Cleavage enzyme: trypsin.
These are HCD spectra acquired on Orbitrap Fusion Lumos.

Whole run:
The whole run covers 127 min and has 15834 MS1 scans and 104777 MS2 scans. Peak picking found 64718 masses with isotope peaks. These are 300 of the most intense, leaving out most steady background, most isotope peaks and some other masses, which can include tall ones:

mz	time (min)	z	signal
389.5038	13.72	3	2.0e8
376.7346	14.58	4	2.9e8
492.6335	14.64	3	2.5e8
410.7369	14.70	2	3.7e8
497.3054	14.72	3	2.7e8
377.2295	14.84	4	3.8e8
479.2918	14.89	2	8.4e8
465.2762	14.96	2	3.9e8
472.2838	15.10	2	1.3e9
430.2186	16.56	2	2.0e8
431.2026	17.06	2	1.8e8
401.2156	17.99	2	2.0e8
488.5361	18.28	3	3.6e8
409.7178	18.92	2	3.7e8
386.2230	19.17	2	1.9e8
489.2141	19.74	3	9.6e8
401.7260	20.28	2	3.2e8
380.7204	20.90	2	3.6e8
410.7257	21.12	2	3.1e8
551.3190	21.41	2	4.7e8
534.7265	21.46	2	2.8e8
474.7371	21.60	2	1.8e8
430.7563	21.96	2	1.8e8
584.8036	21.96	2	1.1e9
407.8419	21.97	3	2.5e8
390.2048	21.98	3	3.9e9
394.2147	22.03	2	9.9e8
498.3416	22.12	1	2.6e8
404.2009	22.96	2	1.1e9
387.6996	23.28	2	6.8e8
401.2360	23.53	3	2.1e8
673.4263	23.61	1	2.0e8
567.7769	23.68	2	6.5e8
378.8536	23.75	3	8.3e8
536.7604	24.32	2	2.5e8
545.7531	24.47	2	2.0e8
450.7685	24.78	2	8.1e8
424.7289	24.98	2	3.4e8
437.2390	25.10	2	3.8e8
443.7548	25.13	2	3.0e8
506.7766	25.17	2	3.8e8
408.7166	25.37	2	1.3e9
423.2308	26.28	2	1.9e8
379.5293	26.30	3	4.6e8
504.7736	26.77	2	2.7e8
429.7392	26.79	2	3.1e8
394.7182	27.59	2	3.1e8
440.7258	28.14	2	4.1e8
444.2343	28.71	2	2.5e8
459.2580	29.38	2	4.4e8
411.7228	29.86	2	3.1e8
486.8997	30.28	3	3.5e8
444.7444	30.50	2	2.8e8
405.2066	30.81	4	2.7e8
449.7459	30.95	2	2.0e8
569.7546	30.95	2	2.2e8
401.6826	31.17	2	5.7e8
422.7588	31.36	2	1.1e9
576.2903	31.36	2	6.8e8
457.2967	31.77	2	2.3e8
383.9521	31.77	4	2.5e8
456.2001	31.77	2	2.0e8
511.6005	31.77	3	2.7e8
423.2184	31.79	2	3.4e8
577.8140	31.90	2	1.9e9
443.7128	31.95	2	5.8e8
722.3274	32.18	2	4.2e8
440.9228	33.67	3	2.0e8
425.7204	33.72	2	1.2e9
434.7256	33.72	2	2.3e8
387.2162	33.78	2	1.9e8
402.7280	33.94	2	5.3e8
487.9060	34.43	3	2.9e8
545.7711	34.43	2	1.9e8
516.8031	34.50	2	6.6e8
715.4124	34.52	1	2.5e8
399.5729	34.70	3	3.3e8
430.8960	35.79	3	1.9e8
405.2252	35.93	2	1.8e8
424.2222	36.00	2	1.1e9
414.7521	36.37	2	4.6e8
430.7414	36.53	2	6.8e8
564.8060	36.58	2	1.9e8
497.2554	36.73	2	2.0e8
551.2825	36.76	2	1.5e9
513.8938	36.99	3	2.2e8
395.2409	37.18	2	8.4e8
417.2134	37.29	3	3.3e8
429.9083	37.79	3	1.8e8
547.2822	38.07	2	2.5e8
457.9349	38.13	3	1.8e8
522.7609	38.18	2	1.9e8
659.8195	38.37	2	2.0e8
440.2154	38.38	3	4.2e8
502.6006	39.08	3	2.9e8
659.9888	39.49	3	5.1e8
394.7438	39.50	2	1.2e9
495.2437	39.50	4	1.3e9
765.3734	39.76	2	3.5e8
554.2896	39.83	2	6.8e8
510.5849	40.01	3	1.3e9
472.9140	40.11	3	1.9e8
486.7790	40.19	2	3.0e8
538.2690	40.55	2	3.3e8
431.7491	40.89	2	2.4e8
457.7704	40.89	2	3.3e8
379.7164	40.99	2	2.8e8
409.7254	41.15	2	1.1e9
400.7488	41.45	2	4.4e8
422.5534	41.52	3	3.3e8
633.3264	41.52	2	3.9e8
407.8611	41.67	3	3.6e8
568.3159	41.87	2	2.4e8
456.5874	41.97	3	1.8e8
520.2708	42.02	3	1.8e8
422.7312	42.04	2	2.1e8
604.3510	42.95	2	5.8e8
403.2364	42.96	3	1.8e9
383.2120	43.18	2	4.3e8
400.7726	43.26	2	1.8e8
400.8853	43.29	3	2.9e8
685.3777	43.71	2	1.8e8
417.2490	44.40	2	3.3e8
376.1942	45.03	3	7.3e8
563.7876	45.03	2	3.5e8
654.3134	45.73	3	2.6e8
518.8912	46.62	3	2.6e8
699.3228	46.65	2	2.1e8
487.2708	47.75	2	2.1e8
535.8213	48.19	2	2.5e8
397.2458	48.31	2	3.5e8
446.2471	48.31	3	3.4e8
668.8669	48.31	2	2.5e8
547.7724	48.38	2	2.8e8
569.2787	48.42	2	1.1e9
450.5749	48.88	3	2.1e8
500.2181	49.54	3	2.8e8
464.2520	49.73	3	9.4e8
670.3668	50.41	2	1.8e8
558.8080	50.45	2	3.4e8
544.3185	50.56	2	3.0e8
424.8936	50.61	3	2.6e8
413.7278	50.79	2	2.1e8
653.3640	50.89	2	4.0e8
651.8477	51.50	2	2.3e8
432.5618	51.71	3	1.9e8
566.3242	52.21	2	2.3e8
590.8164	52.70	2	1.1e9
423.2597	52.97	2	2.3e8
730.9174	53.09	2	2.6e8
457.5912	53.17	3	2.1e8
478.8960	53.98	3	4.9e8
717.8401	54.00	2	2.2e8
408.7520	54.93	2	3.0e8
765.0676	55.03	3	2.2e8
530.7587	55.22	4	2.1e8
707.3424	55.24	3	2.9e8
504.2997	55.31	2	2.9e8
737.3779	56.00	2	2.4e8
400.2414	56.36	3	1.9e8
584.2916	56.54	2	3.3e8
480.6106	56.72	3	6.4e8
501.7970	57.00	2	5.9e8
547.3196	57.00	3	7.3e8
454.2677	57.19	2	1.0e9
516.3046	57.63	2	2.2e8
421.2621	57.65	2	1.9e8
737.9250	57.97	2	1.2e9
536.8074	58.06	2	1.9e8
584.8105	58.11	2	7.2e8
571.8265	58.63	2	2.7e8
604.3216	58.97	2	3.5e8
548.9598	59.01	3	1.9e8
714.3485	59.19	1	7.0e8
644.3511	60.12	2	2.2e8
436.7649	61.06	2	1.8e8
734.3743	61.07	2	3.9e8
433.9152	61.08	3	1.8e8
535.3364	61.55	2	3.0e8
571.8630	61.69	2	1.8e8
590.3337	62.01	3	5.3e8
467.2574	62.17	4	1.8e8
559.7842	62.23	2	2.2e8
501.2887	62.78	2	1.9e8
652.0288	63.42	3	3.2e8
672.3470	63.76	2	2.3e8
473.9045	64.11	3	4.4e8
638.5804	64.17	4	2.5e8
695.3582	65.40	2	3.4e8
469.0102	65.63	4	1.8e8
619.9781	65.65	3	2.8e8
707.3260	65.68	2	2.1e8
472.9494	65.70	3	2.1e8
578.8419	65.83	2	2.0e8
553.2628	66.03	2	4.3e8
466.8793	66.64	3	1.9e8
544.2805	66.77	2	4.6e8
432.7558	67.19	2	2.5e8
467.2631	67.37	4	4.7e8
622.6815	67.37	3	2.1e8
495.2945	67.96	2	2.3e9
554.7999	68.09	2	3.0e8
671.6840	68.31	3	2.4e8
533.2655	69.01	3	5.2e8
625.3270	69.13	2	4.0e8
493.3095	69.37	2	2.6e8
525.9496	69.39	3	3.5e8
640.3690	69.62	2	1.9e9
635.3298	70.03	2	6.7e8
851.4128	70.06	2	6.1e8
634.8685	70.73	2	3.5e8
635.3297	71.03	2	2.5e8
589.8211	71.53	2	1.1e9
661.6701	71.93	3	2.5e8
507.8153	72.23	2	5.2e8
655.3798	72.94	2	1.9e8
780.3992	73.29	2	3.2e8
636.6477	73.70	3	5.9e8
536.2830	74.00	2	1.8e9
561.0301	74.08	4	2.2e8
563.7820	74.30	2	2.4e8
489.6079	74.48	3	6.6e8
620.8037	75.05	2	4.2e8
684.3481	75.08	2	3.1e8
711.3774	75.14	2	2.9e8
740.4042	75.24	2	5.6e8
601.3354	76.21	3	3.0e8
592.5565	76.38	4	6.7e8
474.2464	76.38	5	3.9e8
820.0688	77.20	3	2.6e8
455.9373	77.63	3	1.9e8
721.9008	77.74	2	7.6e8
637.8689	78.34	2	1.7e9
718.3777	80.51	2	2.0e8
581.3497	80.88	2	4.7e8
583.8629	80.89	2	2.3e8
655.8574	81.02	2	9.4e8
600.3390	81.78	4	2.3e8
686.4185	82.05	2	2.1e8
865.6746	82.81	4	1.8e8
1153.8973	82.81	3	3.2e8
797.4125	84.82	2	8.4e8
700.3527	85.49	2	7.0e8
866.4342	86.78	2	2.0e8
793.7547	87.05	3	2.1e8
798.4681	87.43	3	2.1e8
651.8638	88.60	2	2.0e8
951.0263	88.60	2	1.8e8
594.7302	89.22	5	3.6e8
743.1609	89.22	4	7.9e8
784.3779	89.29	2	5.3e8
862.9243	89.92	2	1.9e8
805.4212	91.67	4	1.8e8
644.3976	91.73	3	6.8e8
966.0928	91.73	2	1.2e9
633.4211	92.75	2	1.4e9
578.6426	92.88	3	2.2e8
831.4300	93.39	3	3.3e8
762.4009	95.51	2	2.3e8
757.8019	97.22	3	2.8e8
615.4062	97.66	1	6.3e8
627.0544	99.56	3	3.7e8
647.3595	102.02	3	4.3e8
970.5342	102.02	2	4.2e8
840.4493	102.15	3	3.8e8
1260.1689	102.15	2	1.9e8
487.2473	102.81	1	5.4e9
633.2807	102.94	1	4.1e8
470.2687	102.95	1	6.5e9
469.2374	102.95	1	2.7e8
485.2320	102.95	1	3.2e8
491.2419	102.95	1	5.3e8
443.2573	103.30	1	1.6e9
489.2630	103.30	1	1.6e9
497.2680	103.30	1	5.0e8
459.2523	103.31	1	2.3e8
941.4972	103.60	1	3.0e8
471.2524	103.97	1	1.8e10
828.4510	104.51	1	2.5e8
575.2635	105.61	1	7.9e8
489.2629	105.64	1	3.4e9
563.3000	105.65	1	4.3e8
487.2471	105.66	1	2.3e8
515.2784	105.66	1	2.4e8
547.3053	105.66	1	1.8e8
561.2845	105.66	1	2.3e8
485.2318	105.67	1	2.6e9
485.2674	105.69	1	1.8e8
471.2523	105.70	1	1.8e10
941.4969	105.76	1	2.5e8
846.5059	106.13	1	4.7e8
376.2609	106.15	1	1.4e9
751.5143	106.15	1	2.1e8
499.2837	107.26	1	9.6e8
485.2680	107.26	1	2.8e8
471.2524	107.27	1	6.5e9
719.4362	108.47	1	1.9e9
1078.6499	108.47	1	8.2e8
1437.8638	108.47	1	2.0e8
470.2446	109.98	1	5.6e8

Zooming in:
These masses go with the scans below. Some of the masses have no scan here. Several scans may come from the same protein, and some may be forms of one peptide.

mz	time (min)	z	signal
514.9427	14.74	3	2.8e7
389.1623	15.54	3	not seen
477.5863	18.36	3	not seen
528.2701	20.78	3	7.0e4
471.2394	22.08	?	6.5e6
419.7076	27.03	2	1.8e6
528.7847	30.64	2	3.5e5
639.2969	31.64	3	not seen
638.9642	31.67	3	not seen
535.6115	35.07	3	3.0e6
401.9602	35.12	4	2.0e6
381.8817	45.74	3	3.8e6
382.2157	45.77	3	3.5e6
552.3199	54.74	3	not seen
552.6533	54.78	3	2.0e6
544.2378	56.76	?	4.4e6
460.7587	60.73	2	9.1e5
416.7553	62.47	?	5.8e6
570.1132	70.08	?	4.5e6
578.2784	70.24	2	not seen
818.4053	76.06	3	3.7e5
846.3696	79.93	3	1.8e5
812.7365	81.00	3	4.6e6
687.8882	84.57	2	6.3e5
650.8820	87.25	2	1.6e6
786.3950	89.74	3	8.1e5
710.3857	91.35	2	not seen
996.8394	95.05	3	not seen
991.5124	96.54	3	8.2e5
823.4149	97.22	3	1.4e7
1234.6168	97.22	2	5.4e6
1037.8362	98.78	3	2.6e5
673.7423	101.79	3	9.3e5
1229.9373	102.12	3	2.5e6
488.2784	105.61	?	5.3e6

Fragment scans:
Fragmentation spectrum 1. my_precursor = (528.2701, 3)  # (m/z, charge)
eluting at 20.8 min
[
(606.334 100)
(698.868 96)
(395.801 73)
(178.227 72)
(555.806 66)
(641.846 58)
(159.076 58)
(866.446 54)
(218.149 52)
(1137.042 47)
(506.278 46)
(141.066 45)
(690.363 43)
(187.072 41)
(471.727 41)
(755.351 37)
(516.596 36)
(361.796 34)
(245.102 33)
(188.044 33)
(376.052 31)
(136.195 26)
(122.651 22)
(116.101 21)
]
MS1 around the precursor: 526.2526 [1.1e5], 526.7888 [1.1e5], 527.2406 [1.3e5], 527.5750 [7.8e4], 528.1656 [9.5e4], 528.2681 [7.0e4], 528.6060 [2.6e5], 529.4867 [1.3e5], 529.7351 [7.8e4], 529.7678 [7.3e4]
Shortlist:
- GENATVNQRPANPSK (prob. 0.90)
What each peak is:
159.076 a2
187.072 b2
506.278 y9(2+)
555.806 y10(2+)
606.334 y11(2+)
641.846 y12(2+)
690.363 y13-17(2+)
698.868 y13(2+)

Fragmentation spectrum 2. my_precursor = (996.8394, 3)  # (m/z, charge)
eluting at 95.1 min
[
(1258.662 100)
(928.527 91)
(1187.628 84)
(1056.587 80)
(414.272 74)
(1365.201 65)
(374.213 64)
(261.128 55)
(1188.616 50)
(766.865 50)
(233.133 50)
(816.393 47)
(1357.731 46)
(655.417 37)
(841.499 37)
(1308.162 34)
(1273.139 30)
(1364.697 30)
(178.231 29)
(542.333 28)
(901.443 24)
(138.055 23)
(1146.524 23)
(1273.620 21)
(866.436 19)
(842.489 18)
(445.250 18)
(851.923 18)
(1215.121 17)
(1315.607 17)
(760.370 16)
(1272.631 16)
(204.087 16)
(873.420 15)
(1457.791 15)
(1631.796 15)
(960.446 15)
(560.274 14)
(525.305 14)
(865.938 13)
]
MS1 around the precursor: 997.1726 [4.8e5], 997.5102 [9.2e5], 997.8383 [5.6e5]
Shortlist:
- M(ox)LLADQGQSWKEEVVAMQSWLQGPLK (prob. 0.99)
What each peak is:
233.133 a2
261.128 b2
374.213 b3
414.272 y4
445.250 b4
525.305 y5-17
542.333 y5
560.274 b5
655.417 y6
766.865 b13(2+)
816.393 b14(2+)
841.499 y7
865.938 b15(2+)
866.436 b15(2+) 13C
873.420 b8
901.443 b16(2+)
928.527 y8
960.446 b9
1056.587 y9
1146.524 b10
1187.628 y10
1215.121 y21(2+)
1258.662 y11
1272.631 y22(2+)
1273.139 y22(2+) 13C
1308.162 y23(2+)
1357.731 y12
1364.697 y24(2+)
1365.201 y24(2+) 13C
1631.796 b14

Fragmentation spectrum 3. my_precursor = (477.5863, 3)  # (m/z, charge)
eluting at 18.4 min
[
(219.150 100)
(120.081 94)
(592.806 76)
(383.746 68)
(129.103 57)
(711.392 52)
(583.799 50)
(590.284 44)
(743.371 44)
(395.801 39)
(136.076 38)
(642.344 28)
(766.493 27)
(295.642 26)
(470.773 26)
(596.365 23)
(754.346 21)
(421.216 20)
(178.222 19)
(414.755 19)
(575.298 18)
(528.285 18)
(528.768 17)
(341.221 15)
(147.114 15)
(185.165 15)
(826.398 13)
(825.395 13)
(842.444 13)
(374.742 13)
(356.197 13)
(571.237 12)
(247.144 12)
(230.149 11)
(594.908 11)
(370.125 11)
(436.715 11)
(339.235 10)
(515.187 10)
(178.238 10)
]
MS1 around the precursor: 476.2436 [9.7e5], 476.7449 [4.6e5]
Shortlist:
- FVEDTKN(deam)GVHRK (prob. 0.99)
What each peak is:
120.081 imm. F
129.103 y1-18
147.114 y1
219.150 a2
230.149 int TK
247.144 b2
356.197 y6(2+)
470.773 y8(2+)
528.285 y9(2+)
583.799 y10-18(2+)
592.806 y10(2+)
596.365 y5
642.344 y11(2+)
711.392 y6

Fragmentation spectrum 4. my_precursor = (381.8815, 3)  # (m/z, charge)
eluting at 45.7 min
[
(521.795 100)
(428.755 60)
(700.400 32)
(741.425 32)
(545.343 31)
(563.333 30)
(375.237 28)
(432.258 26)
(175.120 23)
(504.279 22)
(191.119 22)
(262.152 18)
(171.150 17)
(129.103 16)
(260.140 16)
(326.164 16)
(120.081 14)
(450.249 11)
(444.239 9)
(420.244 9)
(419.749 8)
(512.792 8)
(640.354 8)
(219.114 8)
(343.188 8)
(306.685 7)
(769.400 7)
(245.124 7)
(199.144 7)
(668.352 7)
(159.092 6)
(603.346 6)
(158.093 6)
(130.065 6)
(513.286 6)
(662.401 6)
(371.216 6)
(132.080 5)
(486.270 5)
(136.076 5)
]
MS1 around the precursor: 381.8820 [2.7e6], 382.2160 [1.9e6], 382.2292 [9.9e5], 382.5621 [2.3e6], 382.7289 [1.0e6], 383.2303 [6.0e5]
Shortlist:
- TWRPVEISR (prob. 0.99)
What each peak is:
158.093 y1-17
159.092 imm. W
175.120 y1
245.124 y2-17
260.140 a2
262.152 y2
343.188 int WR
375.237 y3
419.749 y7-18(2+)
420.244 y7-17(2+)
428.755 y7(2+)
444.239 b3
486.270 y4-18
504.279 y4
512.792 y8-18(2+)
513.286 y8-17(2+)
521.795 y8(2+)
603.346 y5
640.354 b5
700.400 y6
769.400 b6

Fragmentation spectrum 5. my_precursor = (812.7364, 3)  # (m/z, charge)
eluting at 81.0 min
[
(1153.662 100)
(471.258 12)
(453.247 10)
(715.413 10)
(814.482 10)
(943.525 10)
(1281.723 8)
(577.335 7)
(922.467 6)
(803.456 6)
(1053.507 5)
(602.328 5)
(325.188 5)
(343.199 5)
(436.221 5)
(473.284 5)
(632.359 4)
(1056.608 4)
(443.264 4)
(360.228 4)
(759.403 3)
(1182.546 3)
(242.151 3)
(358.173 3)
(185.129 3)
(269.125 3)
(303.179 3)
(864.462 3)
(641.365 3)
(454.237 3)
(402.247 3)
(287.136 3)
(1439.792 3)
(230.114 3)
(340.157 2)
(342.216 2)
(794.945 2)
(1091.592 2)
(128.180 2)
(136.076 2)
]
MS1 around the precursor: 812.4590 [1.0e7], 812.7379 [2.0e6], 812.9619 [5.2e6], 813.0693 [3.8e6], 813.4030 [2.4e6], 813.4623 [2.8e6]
Shortlist:
- LTHGVELNLNYEMYNDEILR (prob. 0.90)
What each peak is:
136.076 imm. Y
759.403 y6
864.462 b8
922.467 y7
1053.507 y8
1091.592 b10
1182.546 y9
Probably co-isolated: LAGTQPLEVLEAVQR, charge 2, m/z 812.46; its peaks: b2 185.129, b3 242.151, y2 303.179, b4 343.199, y3 402.247, b5 471.258, y4 473.284, y5 602.328, y6 715.413, y7 814.482, y8 943.525, y9 1056.608, y10 1153.662, y11 1281.723, y13 1439.792

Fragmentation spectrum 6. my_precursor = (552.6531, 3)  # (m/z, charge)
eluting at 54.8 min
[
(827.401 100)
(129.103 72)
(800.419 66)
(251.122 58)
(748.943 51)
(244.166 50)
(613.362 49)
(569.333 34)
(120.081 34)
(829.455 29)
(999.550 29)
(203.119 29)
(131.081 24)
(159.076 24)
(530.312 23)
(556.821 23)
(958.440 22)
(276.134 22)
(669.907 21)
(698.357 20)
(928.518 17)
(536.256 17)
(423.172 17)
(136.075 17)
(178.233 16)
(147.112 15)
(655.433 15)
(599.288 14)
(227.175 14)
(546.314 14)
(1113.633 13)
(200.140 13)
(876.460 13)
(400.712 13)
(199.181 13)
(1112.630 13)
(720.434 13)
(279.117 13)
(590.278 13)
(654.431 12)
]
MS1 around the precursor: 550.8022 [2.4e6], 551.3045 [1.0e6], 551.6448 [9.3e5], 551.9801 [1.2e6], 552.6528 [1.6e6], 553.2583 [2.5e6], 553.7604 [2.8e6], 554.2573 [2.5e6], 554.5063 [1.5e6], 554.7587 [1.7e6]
Shortlist:
- GTGTIIIAKPLDAEQK selected as M+1 (prob. 0.99)
What each peak is:
129.103 y1-18
131.081 a2
147.112 y1
159.076 b2
400.712 y7(2+)
546.314 p-18(3+)
556.821 y10(2+)
590.278 y5
613.362 y11(2+)
669.907 y12(2+)
720.434 y13(2+)
748.943 y14(2+)
800.419 y7
928.518 y8
999.550 y9
1112.630 y10
1113.633 y10 13C

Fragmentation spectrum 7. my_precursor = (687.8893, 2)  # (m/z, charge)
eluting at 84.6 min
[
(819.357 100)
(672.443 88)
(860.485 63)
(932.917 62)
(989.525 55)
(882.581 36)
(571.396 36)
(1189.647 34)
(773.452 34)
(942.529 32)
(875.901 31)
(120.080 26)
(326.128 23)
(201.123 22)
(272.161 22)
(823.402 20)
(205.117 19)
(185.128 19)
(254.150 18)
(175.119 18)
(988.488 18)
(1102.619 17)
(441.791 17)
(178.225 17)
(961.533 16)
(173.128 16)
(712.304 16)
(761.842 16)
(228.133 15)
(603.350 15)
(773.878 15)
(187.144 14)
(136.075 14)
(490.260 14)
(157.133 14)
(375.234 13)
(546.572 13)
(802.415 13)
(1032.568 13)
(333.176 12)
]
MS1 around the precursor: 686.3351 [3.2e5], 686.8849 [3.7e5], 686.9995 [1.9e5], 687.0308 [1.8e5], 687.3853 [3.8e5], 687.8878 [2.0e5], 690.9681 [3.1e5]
Shortlist:
- LASLESGLLDSLR selected as M+1 (prob. 0.99)
What each peak is:
157.133 a2
175.119 y1
185.128 b2
254.150 b3-18
272.161 b3
375.234 y3
490.260 y4
603.350 y5
773.452 y7
860.485 y8
989.525 y9
1102.619 y10
1189.647 y11

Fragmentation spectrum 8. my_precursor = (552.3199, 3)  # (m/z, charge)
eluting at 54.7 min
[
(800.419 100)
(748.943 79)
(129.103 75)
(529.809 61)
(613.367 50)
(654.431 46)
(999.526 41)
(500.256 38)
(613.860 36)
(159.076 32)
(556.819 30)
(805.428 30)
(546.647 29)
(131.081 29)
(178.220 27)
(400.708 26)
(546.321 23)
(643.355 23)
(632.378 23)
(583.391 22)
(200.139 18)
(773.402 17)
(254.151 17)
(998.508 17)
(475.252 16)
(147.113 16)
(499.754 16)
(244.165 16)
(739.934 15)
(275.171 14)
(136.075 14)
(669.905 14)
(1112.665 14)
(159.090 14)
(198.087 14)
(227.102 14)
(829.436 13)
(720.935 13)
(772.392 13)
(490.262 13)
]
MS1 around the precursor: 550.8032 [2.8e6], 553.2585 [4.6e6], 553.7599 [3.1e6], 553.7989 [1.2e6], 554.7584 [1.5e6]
Shortlist:
- GTGTIIIAKPLDAEQK (prob. 0.99)
What each peak is:
129.103 y1-18
131.081 a2
147.113 y1
159.076 b2
198.087 b3-18
200.139 int AK
275.171 y2
400.708 y7(2+)
475.252 y4
546.321 p-18(3+)
546.647 p-17(3+)
556.819 y10(2+)
613.367 y11(2+)
669.905 y12(2+)
739.934 y14-18(2+)
748.943 y14(2+)
800.419 y7

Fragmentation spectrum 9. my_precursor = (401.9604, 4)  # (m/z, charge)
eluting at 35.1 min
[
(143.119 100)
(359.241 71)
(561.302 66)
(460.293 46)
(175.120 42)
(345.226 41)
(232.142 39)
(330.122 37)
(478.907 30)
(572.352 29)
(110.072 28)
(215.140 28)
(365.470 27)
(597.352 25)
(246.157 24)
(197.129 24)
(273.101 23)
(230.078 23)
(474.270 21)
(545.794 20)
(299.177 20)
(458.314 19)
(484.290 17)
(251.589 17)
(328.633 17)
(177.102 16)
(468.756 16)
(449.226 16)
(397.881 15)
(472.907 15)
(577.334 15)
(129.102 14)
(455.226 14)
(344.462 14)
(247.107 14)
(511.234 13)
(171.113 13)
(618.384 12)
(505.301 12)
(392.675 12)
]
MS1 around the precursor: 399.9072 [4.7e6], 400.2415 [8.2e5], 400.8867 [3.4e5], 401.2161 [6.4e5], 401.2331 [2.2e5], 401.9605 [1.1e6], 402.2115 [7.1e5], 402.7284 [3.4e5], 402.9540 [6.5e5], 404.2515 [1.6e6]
Shortlist:
- GLAGDTHQEVHTALR (prob. 0.99)
What each peak is:
110.072 imm. H
143.119 a2
171.113 b2
175.120 y1
299.177 b4
359.241 y3
397.881 y10(3+)
455.226 y12(3+)
460.293 y4
468.756 y8-17(2+)
478.907 y13(3+)
545.794 y9(2+)
597.352 y5

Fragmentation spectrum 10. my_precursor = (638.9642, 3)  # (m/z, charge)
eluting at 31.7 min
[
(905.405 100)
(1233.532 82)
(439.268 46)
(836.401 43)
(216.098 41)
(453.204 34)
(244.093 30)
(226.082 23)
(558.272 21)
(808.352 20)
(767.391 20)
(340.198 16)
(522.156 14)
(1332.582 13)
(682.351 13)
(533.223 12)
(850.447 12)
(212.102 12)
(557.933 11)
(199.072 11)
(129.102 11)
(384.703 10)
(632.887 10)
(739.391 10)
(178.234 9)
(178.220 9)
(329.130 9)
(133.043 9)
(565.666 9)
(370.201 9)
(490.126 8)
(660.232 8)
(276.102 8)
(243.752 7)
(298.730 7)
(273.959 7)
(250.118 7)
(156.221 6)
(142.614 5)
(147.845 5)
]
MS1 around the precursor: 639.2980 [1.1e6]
Shortlist:
- NEPNKVPAC(cam)PGSC(cam)EEVK (prob. 0.90)
What each peak is:
129.102 y1-18
133.043 imm. C(cam)
212.102 int PN
216.098 a2
226.082 b2-18
244.093 b2
329.130 int PAC(cam)
340.198 int PNK
439.268 int PNKV
453.204 y8(2+)
533.223 y9(2+)
557.933 y15(3+)
558.272 y15(3+) 13C
660.232 int PGSC(cam)EE
682.351 b6
808.352 y7
836.401 y15(2+)
850.447 b8
905.405 y8
1233.532 y11
1332.582 y12

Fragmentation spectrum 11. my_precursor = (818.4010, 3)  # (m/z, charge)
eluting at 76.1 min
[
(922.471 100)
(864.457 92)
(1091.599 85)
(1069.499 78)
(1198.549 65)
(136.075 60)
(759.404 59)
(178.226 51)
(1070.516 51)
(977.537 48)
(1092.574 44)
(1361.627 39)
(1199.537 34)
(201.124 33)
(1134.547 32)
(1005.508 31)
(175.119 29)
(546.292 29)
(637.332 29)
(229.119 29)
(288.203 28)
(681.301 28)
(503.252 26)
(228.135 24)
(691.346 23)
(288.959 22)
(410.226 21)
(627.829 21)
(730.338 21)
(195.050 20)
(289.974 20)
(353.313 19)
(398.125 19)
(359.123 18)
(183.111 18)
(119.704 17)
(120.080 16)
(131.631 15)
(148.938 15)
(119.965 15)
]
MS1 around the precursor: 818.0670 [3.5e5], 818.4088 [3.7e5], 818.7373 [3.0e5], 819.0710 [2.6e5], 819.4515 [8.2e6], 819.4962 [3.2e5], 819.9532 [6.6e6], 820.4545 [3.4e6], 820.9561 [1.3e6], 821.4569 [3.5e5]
Shortlist:
- LTHGVELNLNYEM(ox)YNDEILR selected as M+1 (prob. 0.99)
What each peak is:
136.075 imm. Y
175.119 y1
201.124 int VE-28
228.135 int LN
229.119 int VE
288.203 y2
359.123 int NDE
546.292 b10(2+)
627.829 b11(2+)
637.332 b6
681.301 y10(2+)
759.404 y6
864.457 b8
922.471 y7
977.537 b9
1005.508 y8-64
1069.499 y8
1091.599 b10
1134.547 y9-64
1198.549 y9
1361.627 y10

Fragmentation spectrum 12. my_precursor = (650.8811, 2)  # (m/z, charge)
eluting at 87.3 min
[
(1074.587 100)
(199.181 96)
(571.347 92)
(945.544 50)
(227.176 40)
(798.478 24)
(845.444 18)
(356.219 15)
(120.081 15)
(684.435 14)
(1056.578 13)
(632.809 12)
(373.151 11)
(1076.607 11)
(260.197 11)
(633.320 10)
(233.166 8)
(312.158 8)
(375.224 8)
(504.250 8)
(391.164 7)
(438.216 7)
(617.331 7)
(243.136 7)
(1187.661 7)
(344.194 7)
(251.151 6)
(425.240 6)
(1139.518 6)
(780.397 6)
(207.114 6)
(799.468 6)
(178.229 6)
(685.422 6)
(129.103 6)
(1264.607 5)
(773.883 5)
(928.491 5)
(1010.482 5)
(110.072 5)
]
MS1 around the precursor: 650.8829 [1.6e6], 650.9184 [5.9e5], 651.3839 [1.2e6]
Shortlist:
- LIEFNIPVDLK (prob. 0.99)
What each peak is:
120.081 imm. F
129.103 y1-18
199.181 a2
227.176 b2
243.136 int IE
260.197 y2
312.158 int PVD
356.219 b3
373.151 int EFN-18
375.224 y3
391.164 int EFN
425.240 int IPVD
504.250 int IEFN
571.347 y5
617.331 b5
684.435 y6
798.478 y7
945.544 y8
1056.578 y9-18
1074.587 y9
1187.661 y10

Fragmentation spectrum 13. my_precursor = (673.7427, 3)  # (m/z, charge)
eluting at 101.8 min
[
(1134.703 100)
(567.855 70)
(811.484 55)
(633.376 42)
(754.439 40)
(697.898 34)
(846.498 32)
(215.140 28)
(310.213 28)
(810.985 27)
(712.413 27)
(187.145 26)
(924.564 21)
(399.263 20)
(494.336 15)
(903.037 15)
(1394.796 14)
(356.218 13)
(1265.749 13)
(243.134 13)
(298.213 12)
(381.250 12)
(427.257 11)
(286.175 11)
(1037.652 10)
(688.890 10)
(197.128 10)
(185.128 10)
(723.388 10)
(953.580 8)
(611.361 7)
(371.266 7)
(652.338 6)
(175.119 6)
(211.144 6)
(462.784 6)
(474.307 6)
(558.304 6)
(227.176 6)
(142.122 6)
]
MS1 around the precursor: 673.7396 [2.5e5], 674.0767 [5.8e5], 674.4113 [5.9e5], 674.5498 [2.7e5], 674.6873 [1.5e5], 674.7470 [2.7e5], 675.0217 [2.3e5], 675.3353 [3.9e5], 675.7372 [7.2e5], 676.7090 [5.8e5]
Shortlist:
- ITIALLEMPLLVTHSIVR (prob. 0.99)
What each peak is:
175.119 y1
185.128 int IA
187.145 a2
197.128 b2-18
211.144 int PL
215.140 b2
227.176 int LL
243.134 int LE
286.175 int TIA
298.213 int IAL
310.213 b3-18
356.218 int LLE
371.266 a4
381.250 b4-18
399.263 b4
427.257 int ALLE
462.784 y8(2+)
474.307 y4
494.336 b5-18
567.855 y10(2+)
611.361 y5
633.376 y11(2+)
688.890 y12-18(2+)
697.898 y12(2+)
712.413 y6
754.439 y13(2+)
810.985 y14(2+)
811.484 y7
846.498 y15(2+)
903.037 y16(2+)
924.564 y8
953.580 y17(2+)
1037.652 y9
1134.703 y10
1265.749 y11
1394.796 y12

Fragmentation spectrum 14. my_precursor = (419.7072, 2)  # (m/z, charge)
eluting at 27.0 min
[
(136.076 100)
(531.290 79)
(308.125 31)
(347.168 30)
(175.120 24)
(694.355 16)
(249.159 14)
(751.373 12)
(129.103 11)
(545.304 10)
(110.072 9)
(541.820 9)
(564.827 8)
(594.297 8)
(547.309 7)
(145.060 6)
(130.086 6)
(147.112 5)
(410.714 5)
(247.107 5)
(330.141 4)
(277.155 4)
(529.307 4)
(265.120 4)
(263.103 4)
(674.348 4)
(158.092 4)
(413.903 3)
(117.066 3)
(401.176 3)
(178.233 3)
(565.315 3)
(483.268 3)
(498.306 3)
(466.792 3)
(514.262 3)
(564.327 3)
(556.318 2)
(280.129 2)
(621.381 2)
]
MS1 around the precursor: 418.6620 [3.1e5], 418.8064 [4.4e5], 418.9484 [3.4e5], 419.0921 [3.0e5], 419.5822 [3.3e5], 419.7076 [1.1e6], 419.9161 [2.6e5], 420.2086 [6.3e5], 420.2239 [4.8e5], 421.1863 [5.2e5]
Shortlist:
- SGYLAGDR (prob. 0.99)
What each peak is:
117.066 a2
136.076 imm. Y
145.060 b2
158.092 y1-17
175.120 y1
249.159 int YL-28
277.155 int YL
280.129 a3
308.125 b3
330.141 y3-17
347.168 y3
401.176 y4-17
514.262 y5-17
531.290 y5
694.355 y6
751.373 y7

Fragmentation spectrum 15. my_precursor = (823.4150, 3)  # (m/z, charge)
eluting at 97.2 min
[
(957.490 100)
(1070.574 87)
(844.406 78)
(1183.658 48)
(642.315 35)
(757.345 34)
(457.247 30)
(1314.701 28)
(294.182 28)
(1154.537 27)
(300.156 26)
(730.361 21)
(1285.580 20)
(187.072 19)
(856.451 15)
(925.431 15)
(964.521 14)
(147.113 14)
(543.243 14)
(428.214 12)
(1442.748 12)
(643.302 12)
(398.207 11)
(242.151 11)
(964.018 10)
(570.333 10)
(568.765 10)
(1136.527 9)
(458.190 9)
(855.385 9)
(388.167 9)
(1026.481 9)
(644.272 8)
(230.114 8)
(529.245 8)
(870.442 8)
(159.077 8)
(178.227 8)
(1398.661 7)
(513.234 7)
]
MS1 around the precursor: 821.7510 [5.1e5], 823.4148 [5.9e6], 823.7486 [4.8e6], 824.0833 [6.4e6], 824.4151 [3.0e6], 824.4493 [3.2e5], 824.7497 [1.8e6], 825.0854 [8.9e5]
Shortlist:
- DALQDVDPATQMLLLNC(cam)LYFK (prob. 0.99)
What each peak is:
147.113 y1
159.077 a2
187.072 b2
230.114 int TQ
242.151 int LQ
294.182 y2
300.156 b3
388.167 int LNC(cam)
398.207 int PATQ
428.214 b4
457.247 y3
458.190 int QDVD
529.245 int PATQM
543.243 b5
570.333 y4
642.315 b6
730.361 y5
757.345 b7
844.406 y6
856.451 y14(2+)
925.431 b9
957.490 y7
1026.481 b10
1070.574 y8
1136.527 b11-18
1154.537 b11
1183.658 y9
1285.580 b12
1314.701 y10
1398.661 b13
1442.748 y11

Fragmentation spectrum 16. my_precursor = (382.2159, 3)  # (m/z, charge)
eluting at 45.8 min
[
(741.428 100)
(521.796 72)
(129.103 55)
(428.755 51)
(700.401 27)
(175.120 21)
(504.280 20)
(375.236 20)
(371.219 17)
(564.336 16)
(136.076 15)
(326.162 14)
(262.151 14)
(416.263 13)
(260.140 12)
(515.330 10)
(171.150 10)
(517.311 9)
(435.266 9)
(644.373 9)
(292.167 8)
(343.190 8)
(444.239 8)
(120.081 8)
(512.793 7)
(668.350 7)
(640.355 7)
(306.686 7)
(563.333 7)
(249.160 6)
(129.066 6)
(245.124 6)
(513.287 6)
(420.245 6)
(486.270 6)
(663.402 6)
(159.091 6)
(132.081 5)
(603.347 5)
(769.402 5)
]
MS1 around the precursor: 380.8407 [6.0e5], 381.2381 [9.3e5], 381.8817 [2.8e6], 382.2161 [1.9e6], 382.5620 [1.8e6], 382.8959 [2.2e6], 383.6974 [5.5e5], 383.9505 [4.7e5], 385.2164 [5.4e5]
Shortlist:
- TWRPVEISR selected as M+1 (prob. 0.99)
What each peak is:
159.091 imm. W
175.120 y1
245.124 y2-17
260.140 a2
262.151 y2
343.190 int WR
375.236 y3
420.245 y7-17(2+)
428.755 y7(2+)
444.239 b3
486.270 y4-18
504.280 y4
512.793 y8-18(2+)
513.287 y8-17(2+)
521.796 y8(2+)
603.347 y5
640.355 b5
700.401 y6
769.402 b6

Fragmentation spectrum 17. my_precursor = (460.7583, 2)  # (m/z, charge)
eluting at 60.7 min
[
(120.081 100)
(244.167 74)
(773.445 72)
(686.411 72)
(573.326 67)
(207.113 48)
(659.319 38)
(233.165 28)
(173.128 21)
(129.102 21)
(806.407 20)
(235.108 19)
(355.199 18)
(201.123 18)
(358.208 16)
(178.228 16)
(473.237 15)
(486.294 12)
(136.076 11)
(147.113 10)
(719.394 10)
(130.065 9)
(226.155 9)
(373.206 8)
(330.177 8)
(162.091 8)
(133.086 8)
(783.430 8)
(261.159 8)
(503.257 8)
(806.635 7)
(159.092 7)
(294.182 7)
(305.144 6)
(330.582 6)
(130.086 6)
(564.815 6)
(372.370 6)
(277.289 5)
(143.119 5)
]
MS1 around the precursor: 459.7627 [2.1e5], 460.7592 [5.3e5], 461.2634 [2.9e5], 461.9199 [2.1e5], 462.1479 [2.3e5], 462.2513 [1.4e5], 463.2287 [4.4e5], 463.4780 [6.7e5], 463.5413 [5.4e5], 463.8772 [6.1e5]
Shortlist:
- FSISIEPK (prob. 0.99)
What each peak is:
120.081 imm. F
129.102 y1-18
130.086 y1-17
147.113 y1
173.128 int SI-28
201.123 int SI
207.113 a2
226.155 y2-18
235.108 b2
244.167 y2
355.199 y3-18
373.206 y3
486.294 y4
573.326 y5
686.411 y6
773.445 y7

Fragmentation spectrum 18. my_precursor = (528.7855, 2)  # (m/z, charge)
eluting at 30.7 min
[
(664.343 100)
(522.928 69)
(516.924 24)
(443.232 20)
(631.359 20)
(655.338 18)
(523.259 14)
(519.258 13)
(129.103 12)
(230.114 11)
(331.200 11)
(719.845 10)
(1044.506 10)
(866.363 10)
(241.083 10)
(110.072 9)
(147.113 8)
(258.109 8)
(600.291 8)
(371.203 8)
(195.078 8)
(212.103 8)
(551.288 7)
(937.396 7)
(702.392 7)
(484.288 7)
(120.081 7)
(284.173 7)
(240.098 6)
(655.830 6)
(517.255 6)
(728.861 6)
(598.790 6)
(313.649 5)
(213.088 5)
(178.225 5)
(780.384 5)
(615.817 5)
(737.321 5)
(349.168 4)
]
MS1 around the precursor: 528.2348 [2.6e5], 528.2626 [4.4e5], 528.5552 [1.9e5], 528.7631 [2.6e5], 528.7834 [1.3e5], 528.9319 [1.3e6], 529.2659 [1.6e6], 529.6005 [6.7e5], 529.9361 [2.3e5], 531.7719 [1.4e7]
Shortlist:
- KFTQGYPSK selected as M+1 (prob. 0.60)
- none of these (prob. 0.40)
What each peak is:
120.081 imm. F
129.103 y1-18
147.113 y1
331.200 y3
551.288 y5
780.384 y7

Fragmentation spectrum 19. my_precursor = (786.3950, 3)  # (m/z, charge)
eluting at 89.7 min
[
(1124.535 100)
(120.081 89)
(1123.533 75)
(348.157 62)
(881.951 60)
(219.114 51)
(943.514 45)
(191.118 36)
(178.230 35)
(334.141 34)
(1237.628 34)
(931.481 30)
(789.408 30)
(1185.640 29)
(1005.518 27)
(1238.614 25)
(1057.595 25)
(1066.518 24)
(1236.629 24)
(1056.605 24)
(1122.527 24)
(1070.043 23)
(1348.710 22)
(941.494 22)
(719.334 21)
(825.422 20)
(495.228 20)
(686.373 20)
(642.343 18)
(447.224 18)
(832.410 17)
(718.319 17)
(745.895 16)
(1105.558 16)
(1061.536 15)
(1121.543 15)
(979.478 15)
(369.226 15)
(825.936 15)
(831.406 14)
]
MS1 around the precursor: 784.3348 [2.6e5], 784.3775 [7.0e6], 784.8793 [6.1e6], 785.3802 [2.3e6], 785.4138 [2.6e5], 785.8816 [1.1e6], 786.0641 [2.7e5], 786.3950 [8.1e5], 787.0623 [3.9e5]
Shortlist:
- FAEFVNASAAYELGTVHNLFR selected as M+1 (prob. 0.40)
- FAEFVN(deam)ASAAYELGTVHNLFR (prob. 0.20)
- none of these (prob. 0.40)
Either deamidation, or the instrument picked a heavier isotope.
What each peak is (first sequence):
120.081 imm. F
191.118 a2
219.114 b2
348.157 b3
447.224 int AEFV
495.228 b4
686.373 y5
745.895 y13(2+)
789.408 y14(2+)
881.951 y16(2+)
931.481 y17(2+)
943.514 y8
1056.605 y9
1185.640 y10
1348.710 y11

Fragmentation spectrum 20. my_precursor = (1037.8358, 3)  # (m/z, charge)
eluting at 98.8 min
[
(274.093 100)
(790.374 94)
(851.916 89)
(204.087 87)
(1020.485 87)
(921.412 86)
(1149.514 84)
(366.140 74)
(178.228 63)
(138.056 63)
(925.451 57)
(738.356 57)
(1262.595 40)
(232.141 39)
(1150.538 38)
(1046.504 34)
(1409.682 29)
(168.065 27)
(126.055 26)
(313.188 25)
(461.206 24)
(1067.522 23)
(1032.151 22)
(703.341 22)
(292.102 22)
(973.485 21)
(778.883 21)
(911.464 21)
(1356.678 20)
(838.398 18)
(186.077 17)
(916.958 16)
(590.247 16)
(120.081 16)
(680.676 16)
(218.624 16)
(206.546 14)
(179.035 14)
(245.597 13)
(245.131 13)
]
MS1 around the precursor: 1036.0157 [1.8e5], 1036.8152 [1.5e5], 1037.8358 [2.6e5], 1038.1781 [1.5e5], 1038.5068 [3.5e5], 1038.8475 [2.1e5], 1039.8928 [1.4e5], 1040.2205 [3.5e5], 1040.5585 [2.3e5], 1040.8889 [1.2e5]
Shortlist:
- FPLYNLGFGHDVDLNFLEVMSLENN(deam)GR (prob. 0.90)
What each peak is:
120.081 imm. F
232.141 y2
245.131 b2
461.206 y4
590.247 y5
703.341 y6
738.356 b13(2+)
790.374 y7
851.916 b15(2+)
916.958 y16-18(2+)
921.412 y8
925.451 b16(2+)
973.485 b17-17(2+)
1020.485 y9
1032.151 p-17(3+)
1046.504 b18(2+)
1149.514 y10
1262.595 y11
1409.682 y12

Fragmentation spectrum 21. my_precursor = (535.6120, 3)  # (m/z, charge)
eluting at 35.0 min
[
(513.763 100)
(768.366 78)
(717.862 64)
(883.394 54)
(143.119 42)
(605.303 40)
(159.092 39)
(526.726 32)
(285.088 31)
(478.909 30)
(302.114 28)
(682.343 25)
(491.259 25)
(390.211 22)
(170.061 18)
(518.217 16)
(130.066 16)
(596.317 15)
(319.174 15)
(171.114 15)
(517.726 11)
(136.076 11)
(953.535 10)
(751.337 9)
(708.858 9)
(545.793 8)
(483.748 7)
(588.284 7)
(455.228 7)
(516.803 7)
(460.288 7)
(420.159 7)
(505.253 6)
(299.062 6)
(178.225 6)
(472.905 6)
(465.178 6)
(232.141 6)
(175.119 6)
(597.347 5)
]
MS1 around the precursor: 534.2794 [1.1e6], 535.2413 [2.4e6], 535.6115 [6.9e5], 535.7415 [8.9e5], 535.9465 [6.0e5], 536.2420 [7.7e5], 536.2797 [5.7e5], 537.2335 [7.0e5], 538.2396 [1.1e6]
Same neutral mass as scan 9, in a different charge state and at about the same time. The peaks in common include scan 9's b2, y1, y4, y5, y9(2+), y12(3+) and y13(3+).
Shortlist:
- GLAGDTHQEVHTALR (prob. 0.99)
What each peak is:
143.119 a2
171.114 b2
175.119 y1
455.228 y12(3+)
460.288 y4
478.909 y13(3+)
545.793 y9(2+)
596.317 y10(2+)
597.347 y5
682.343 y12(2+)
708.858 y13-18(2+)
717.862 y13(2+)

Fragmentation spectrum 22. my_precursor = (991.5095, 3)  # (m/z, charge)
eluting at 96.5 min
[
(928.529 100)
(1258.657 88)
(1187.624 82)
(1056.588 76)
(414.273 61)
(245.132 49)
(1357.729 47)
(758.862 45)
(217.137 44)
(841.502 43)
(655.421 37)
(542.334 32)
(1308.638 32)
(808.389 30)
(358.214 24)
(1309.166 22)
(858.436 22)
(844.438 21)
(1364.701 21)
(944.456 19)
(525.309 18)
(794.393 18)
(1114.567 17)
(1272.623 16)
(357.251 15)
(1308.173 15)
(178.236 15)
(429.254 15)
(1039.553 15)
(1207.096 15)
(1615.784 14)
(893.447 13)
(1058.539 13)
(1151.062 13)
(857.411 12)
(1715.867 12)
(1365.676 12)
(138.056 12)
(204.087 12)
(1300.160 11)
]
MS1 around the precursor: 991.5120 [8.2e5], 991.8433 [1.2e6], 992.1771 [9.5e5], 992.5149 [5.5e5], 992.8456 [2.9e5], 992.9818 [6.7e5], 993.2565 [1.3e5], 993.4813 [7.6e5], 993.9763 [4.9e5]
Compared with scan 2, this peptide measures about 15.99 Da lighter. The peaks in common include that scan's y8, y9, y10, y11, y12, y22(2+), y23(2+) and y24(2+). Moved by the same mass: scan 2's b2 to 245.132, b3 to 358.214, b4 to 429.254, b8 to 857.411, b9 to 944.456.
Shortlist:
- MLLADQGQSWKEEVVAMQSWLQGPLK (prob. 0.99)
What each peak is:
217.137 a2
245.132 b2
357.251 y3
358.214 b3
414.273 y4
429.254 b4
525.309 y5-17
542.334 y5
655.421 y6
758.862 b13(2+)
808.389 b14(2+)
841.502 y7
857.411 b8
893.447 b16(2+)
928.529 y8
944.456 b9
1039.553 y9-17
1056.588 y9
1058.539 y18(2+)
1187.624 y10
1207.096 b21-18(2+)
1258.657 y11
1272.623 y22(2+)
1308.173 y23(2+)
1308.638 b23(2+)
1357.729 y12
1364.701 y24(2+)
1615.784 b14

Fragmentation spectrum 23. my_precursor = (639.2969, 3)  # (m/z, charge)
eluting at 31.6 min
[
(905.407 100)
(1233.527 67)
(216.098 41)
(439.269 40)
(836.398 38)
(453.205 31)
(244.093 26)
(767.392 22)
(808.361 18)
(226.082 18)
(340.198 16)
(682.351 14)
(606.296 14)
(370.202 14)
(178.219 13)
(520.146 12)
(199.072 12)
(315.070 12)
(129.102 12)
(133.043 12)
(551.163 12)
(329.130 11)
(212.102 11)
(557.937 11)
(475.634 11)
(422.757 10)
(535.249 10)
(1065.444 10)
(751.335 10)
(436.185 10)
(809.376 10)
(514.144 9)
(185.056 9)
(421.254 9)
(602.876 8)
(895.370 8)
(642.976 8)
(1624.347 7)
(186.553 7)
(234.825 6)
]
Shortlist:
- NEPNKVPAC(cam)PGSC(cam)EEVK selected as M+1 (prob. 0.90)
What each peak is:
129.102 y1-18
133.043 imm. C(cam)
212.102 int PN
216.098 a2
226.082 b2-18
244.093 b2
329.130 int PAC(cam)
340.198 int PNK
439.269 int PNKV
453.205 y8(2+)
557.937 y15(3+)
682.351 b6
751.335 y6
808.361 y7
836.398 y15(2+)
905.407 y8
1065.444 y9
1233.527 y11

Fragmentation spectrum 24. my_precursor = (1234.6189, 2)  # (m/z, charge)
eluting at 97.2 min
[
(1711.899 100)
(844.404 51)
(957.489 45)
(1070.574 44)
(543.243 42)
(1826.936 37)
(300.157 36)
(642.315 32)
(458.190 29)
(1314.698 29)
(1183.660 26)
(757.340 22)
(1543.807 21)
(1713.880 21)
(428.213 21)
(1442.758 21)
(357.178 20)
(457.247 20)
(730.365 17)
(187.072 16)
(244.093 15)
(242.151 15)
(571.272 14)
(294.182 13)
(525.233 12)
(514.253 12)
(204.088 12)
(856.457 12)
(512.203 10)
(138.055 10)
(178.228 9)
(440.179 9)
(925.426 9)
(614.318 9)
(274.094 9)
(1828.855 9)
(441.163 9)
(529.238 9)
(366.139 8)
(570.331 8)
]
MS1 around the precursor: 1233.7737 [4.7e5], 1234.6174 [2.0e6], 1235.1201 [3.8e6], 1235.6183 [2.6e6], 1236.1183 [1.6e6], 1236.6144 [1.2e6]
Same neutral mass as scan 15, in a different charge state and at about the same time. The peaks in common include that scan's y5, y6, y7, y8, y9, y10, y11 and y14(2+).
Shortlist:
- DALQDVDPATQMLLLNC(cam)LYFK (prob. 0.99)
What each peak is:
187.072 b2
242.151 int LQ
244.093 int QD
294.182 y2
300.157 b3
357.178 int LQD
428.213 b4
457.247 y3
458.190 int QDVD
525.233 b5-18
543.243 b5
570.331 y4
614.318 a6
642.315 b6
730.365 y5
757.340 b7
844.404 y6
856.457 y14(2+)
925.426 b9
957.489 y7
1070.574 y8
1183.660 y9
1314.698 y10
1442.758 y11
1543.807 y12
1711.899 y14
1826.936 y15

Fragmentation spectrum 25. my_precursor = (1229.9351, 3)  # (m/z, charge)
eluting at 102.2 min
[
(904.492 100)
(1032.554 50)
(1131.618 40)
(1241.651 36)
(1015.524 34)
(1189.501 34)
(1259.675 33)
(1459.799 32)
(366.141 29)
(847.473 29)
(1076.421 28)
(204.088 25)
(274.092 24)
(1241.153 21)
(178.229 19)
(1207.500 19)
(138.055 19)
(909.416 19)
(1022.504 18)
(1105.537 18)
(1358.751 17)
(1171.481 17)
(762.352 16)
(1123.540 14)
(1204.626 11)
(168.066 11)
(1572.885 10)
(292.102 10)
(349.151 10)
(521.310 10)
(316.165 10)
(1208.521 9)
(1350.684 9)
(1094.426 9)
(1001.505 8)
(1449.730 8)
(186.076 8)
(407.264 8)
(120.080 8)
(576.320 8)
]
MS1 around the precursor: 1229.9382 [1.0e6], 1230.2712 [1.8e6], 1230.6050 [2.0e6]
Shortlist:
- NSFYC(cam)SSFTIPDSFPFAFITVQVQGPTQNFIK (prob. 0.90)
What each peak is:
120.080 imm. F
316.165 int PFA
349.151 b3
407.264 y3
521.310 y4
576.320 int PFAFI
847.473 y7
904.492 y8
1015.524 y9-17
1032.554 y9
1076.421 b9-18
1094.426 b9
1131.618 y10
1189.501 b10-18
1207.500 b10
1241.153 y22(2+)
1241.651 y11-18
1259.675 y11
1358.751 y12
1459.799 y13
1572.885 y14

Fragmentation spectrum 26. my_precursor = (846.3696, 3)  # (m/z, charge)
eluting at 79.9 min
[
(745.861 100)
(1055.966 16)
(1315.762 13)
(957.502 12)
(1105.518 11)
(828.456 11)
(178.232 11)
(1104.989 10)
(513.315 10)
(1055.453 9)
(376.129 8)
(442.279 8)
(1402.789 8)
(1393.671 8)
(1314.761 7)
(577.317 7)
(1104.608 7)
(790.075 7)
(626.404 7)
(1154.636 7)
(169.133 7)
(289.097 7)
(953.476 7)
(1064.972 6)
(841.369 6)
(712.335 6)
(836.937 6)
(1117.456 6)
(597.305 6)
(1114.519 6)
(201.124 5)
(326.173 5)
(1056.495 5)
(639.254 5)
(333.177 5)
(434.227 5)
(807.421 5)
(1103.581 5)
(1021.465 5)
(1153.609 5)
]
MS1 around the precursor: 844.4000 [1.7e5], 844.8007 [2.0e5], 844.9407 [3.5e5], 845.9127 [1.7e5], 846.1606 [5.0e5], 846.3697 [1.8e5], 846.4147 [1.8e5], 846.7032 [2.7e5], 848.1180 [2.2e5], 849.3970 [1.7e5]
Shortlist:
- VIQNEFTLGEEC(cam)EM(ox)EFMTGEK (prob. 0.90)
What each peak is:
333.177 y3
434.227 y4
639.254 y10(2+)
712.335 y6
841.369 y7
1117.456 y9

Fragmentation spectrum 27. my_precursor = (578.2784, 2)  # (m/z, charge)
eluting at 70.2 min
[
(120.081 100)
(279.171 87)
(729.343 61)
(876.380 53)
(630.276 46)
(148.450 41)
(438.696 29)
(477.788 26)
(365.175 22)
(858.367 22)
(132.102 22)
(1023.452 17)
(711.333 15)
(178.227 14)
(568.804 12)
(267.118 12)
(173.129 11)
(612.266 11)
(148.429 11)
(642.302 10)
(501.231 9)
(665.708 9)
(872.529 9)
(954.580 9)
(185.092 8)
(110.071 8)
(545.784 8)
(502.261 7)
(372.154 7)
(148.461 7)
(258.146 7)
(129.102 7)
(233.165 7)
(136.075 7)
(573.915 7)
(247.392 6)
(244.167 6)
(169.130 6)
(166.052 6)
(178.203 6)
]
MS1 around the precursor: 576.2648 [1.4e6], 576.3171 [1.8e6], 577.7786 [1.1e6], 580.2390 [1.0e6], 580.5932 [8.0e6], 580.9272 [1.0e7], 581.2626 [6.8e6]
Shortlist: not identified

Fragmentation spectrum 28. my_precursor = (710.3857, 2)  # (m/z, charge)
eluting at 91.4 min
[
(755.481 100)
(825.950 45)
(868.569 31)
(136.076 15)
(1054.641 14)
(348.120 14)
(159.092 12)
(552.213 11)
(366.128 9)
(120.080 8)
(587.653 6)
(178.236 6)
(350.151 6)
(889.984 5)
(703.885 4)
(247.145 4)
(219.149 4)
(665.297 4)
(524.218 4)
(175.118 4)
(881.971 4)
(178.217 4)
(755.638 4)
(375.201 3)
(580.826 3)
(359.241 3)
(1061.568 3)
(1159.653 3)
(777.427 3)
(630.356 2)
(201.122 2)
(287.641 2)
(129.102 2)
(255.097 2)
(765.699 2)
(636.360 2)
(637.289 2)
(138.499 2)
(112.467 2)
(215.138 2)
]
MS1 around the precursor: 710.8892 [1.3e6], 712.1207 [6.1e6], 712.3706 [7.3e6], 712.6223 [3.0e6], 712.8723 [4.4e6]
Shortlist:
- DSYWLPSLVLAR (prob. 0.90)
What each peak is:
136.076 imm. Y
159.092 imm. W
175.118 y1
348.120 b3-18
350.151 int YW
359.241 y3
366.128 b3
524.218 a4
552.213 b4
665.297 b5
755.481 y7
868.569 y8
1054.641 y9

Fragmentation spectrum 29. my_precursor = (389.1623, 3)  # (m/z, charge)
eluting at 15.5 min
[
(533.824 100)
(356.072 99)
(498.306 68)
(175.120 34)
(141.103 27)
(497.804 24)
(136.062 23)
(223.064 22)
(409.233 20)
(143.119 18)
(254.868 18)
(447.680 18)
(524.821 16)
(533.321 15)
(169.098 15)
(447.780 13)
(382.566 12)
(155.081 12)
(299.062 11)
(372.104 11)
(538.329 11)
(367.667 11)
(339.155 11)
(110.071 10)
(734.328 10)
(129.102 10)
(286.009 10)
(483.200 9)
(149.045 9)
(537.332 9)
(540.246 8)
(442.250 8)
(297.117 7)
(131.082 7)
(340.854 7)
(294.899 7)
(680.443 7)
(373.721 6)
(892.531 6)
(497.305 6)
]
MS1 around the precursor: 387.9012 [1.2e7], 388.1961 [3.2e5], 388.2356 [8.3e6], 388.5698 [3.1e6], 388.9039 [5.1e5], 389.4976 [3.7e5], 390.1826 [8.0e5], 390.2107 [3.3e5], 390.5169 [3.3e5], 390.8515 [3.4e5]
Shortlist:
- EAAC(cam)GHDSYR (prob. 0.90)
What each peak is:
110.071 imm. H
175.120 y1
339.155 y5(2+)
367.667 y6(2+)
447.680 y7(2+)
483.200 y8(2+)
540.246 y4
734.328 y6

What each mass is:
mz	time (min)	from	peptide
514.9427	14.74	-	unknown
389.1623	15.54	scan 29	EAAC(cam)GHDSYR
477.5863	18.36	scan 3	FVEDTKN(deam)GVHRK
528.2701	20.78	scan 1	GENATVNQRPANPSK
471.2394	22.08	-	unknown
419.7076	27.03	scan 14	SGYLAGDR
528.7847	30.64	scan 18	KFTQGYPSK selected as M+1 (uncertain)
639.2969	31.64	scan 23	NEPNKVPAC(cam)PGSC(cam)EEVK selected as M+1
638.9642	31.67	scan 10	NEPNKVPAC(cam)PGSC(cam)EEVK
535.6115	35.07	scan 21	GLAGDTHQEVHTALR
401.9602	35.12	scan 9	GLAGDTHQEVHTALR
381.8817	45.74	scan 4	TWRPVEISR
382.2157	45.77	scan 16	TWRPVEISR selected as M+1
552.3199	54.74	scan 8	GTGTIIIAKPLDAEQK
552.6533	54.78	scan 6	GTGTIIIAKPLDAEQK selected as M+1
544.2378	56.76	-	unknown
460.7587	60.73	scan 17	FSISIEPK
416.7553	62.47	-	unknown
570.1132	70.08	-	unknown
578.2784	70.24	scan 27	unknown
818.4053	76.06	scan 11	LTHGVELNLNYEM(ox)YNDEILR selected as M+1
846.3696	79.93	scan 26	VIQNEFTLGEEC(cam)EM(ox)EFMTGEK
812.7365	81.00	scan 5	LTHGVELNLNYEMYNDEILR
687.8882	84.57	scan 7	LASLESGLLDSLR selected as M+1
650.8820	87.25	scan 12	LIEFNIPVDLK
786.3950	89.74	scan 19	FAEFVNASAAYELGTVHNLFR selected as M+1 (only a guess)
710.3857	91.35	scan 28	DSYWLPSLVLAR
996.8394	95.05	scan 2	M(ox)LLADQGQSWKEEVVAMQSWLQGPLK
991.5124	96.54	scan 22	MLLADQGQSWKEEVVAMQSWLQGPLK
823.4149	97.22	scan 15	DALQDVDPATQMLLLNC(cam)LYFK
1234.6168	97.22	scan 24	DALQDVDPATQMLLLNC(cam)LYFK
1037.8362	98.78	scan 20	FPLYNLGFGHDVDLNFLEVMSLENN(deam)GR
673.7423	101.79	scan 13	ITIALLEMPLLVTHSIVR
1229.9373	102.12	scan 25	NSFYC(cam)SSFTIPDSFPFAFITVQVQGPTQNFIK
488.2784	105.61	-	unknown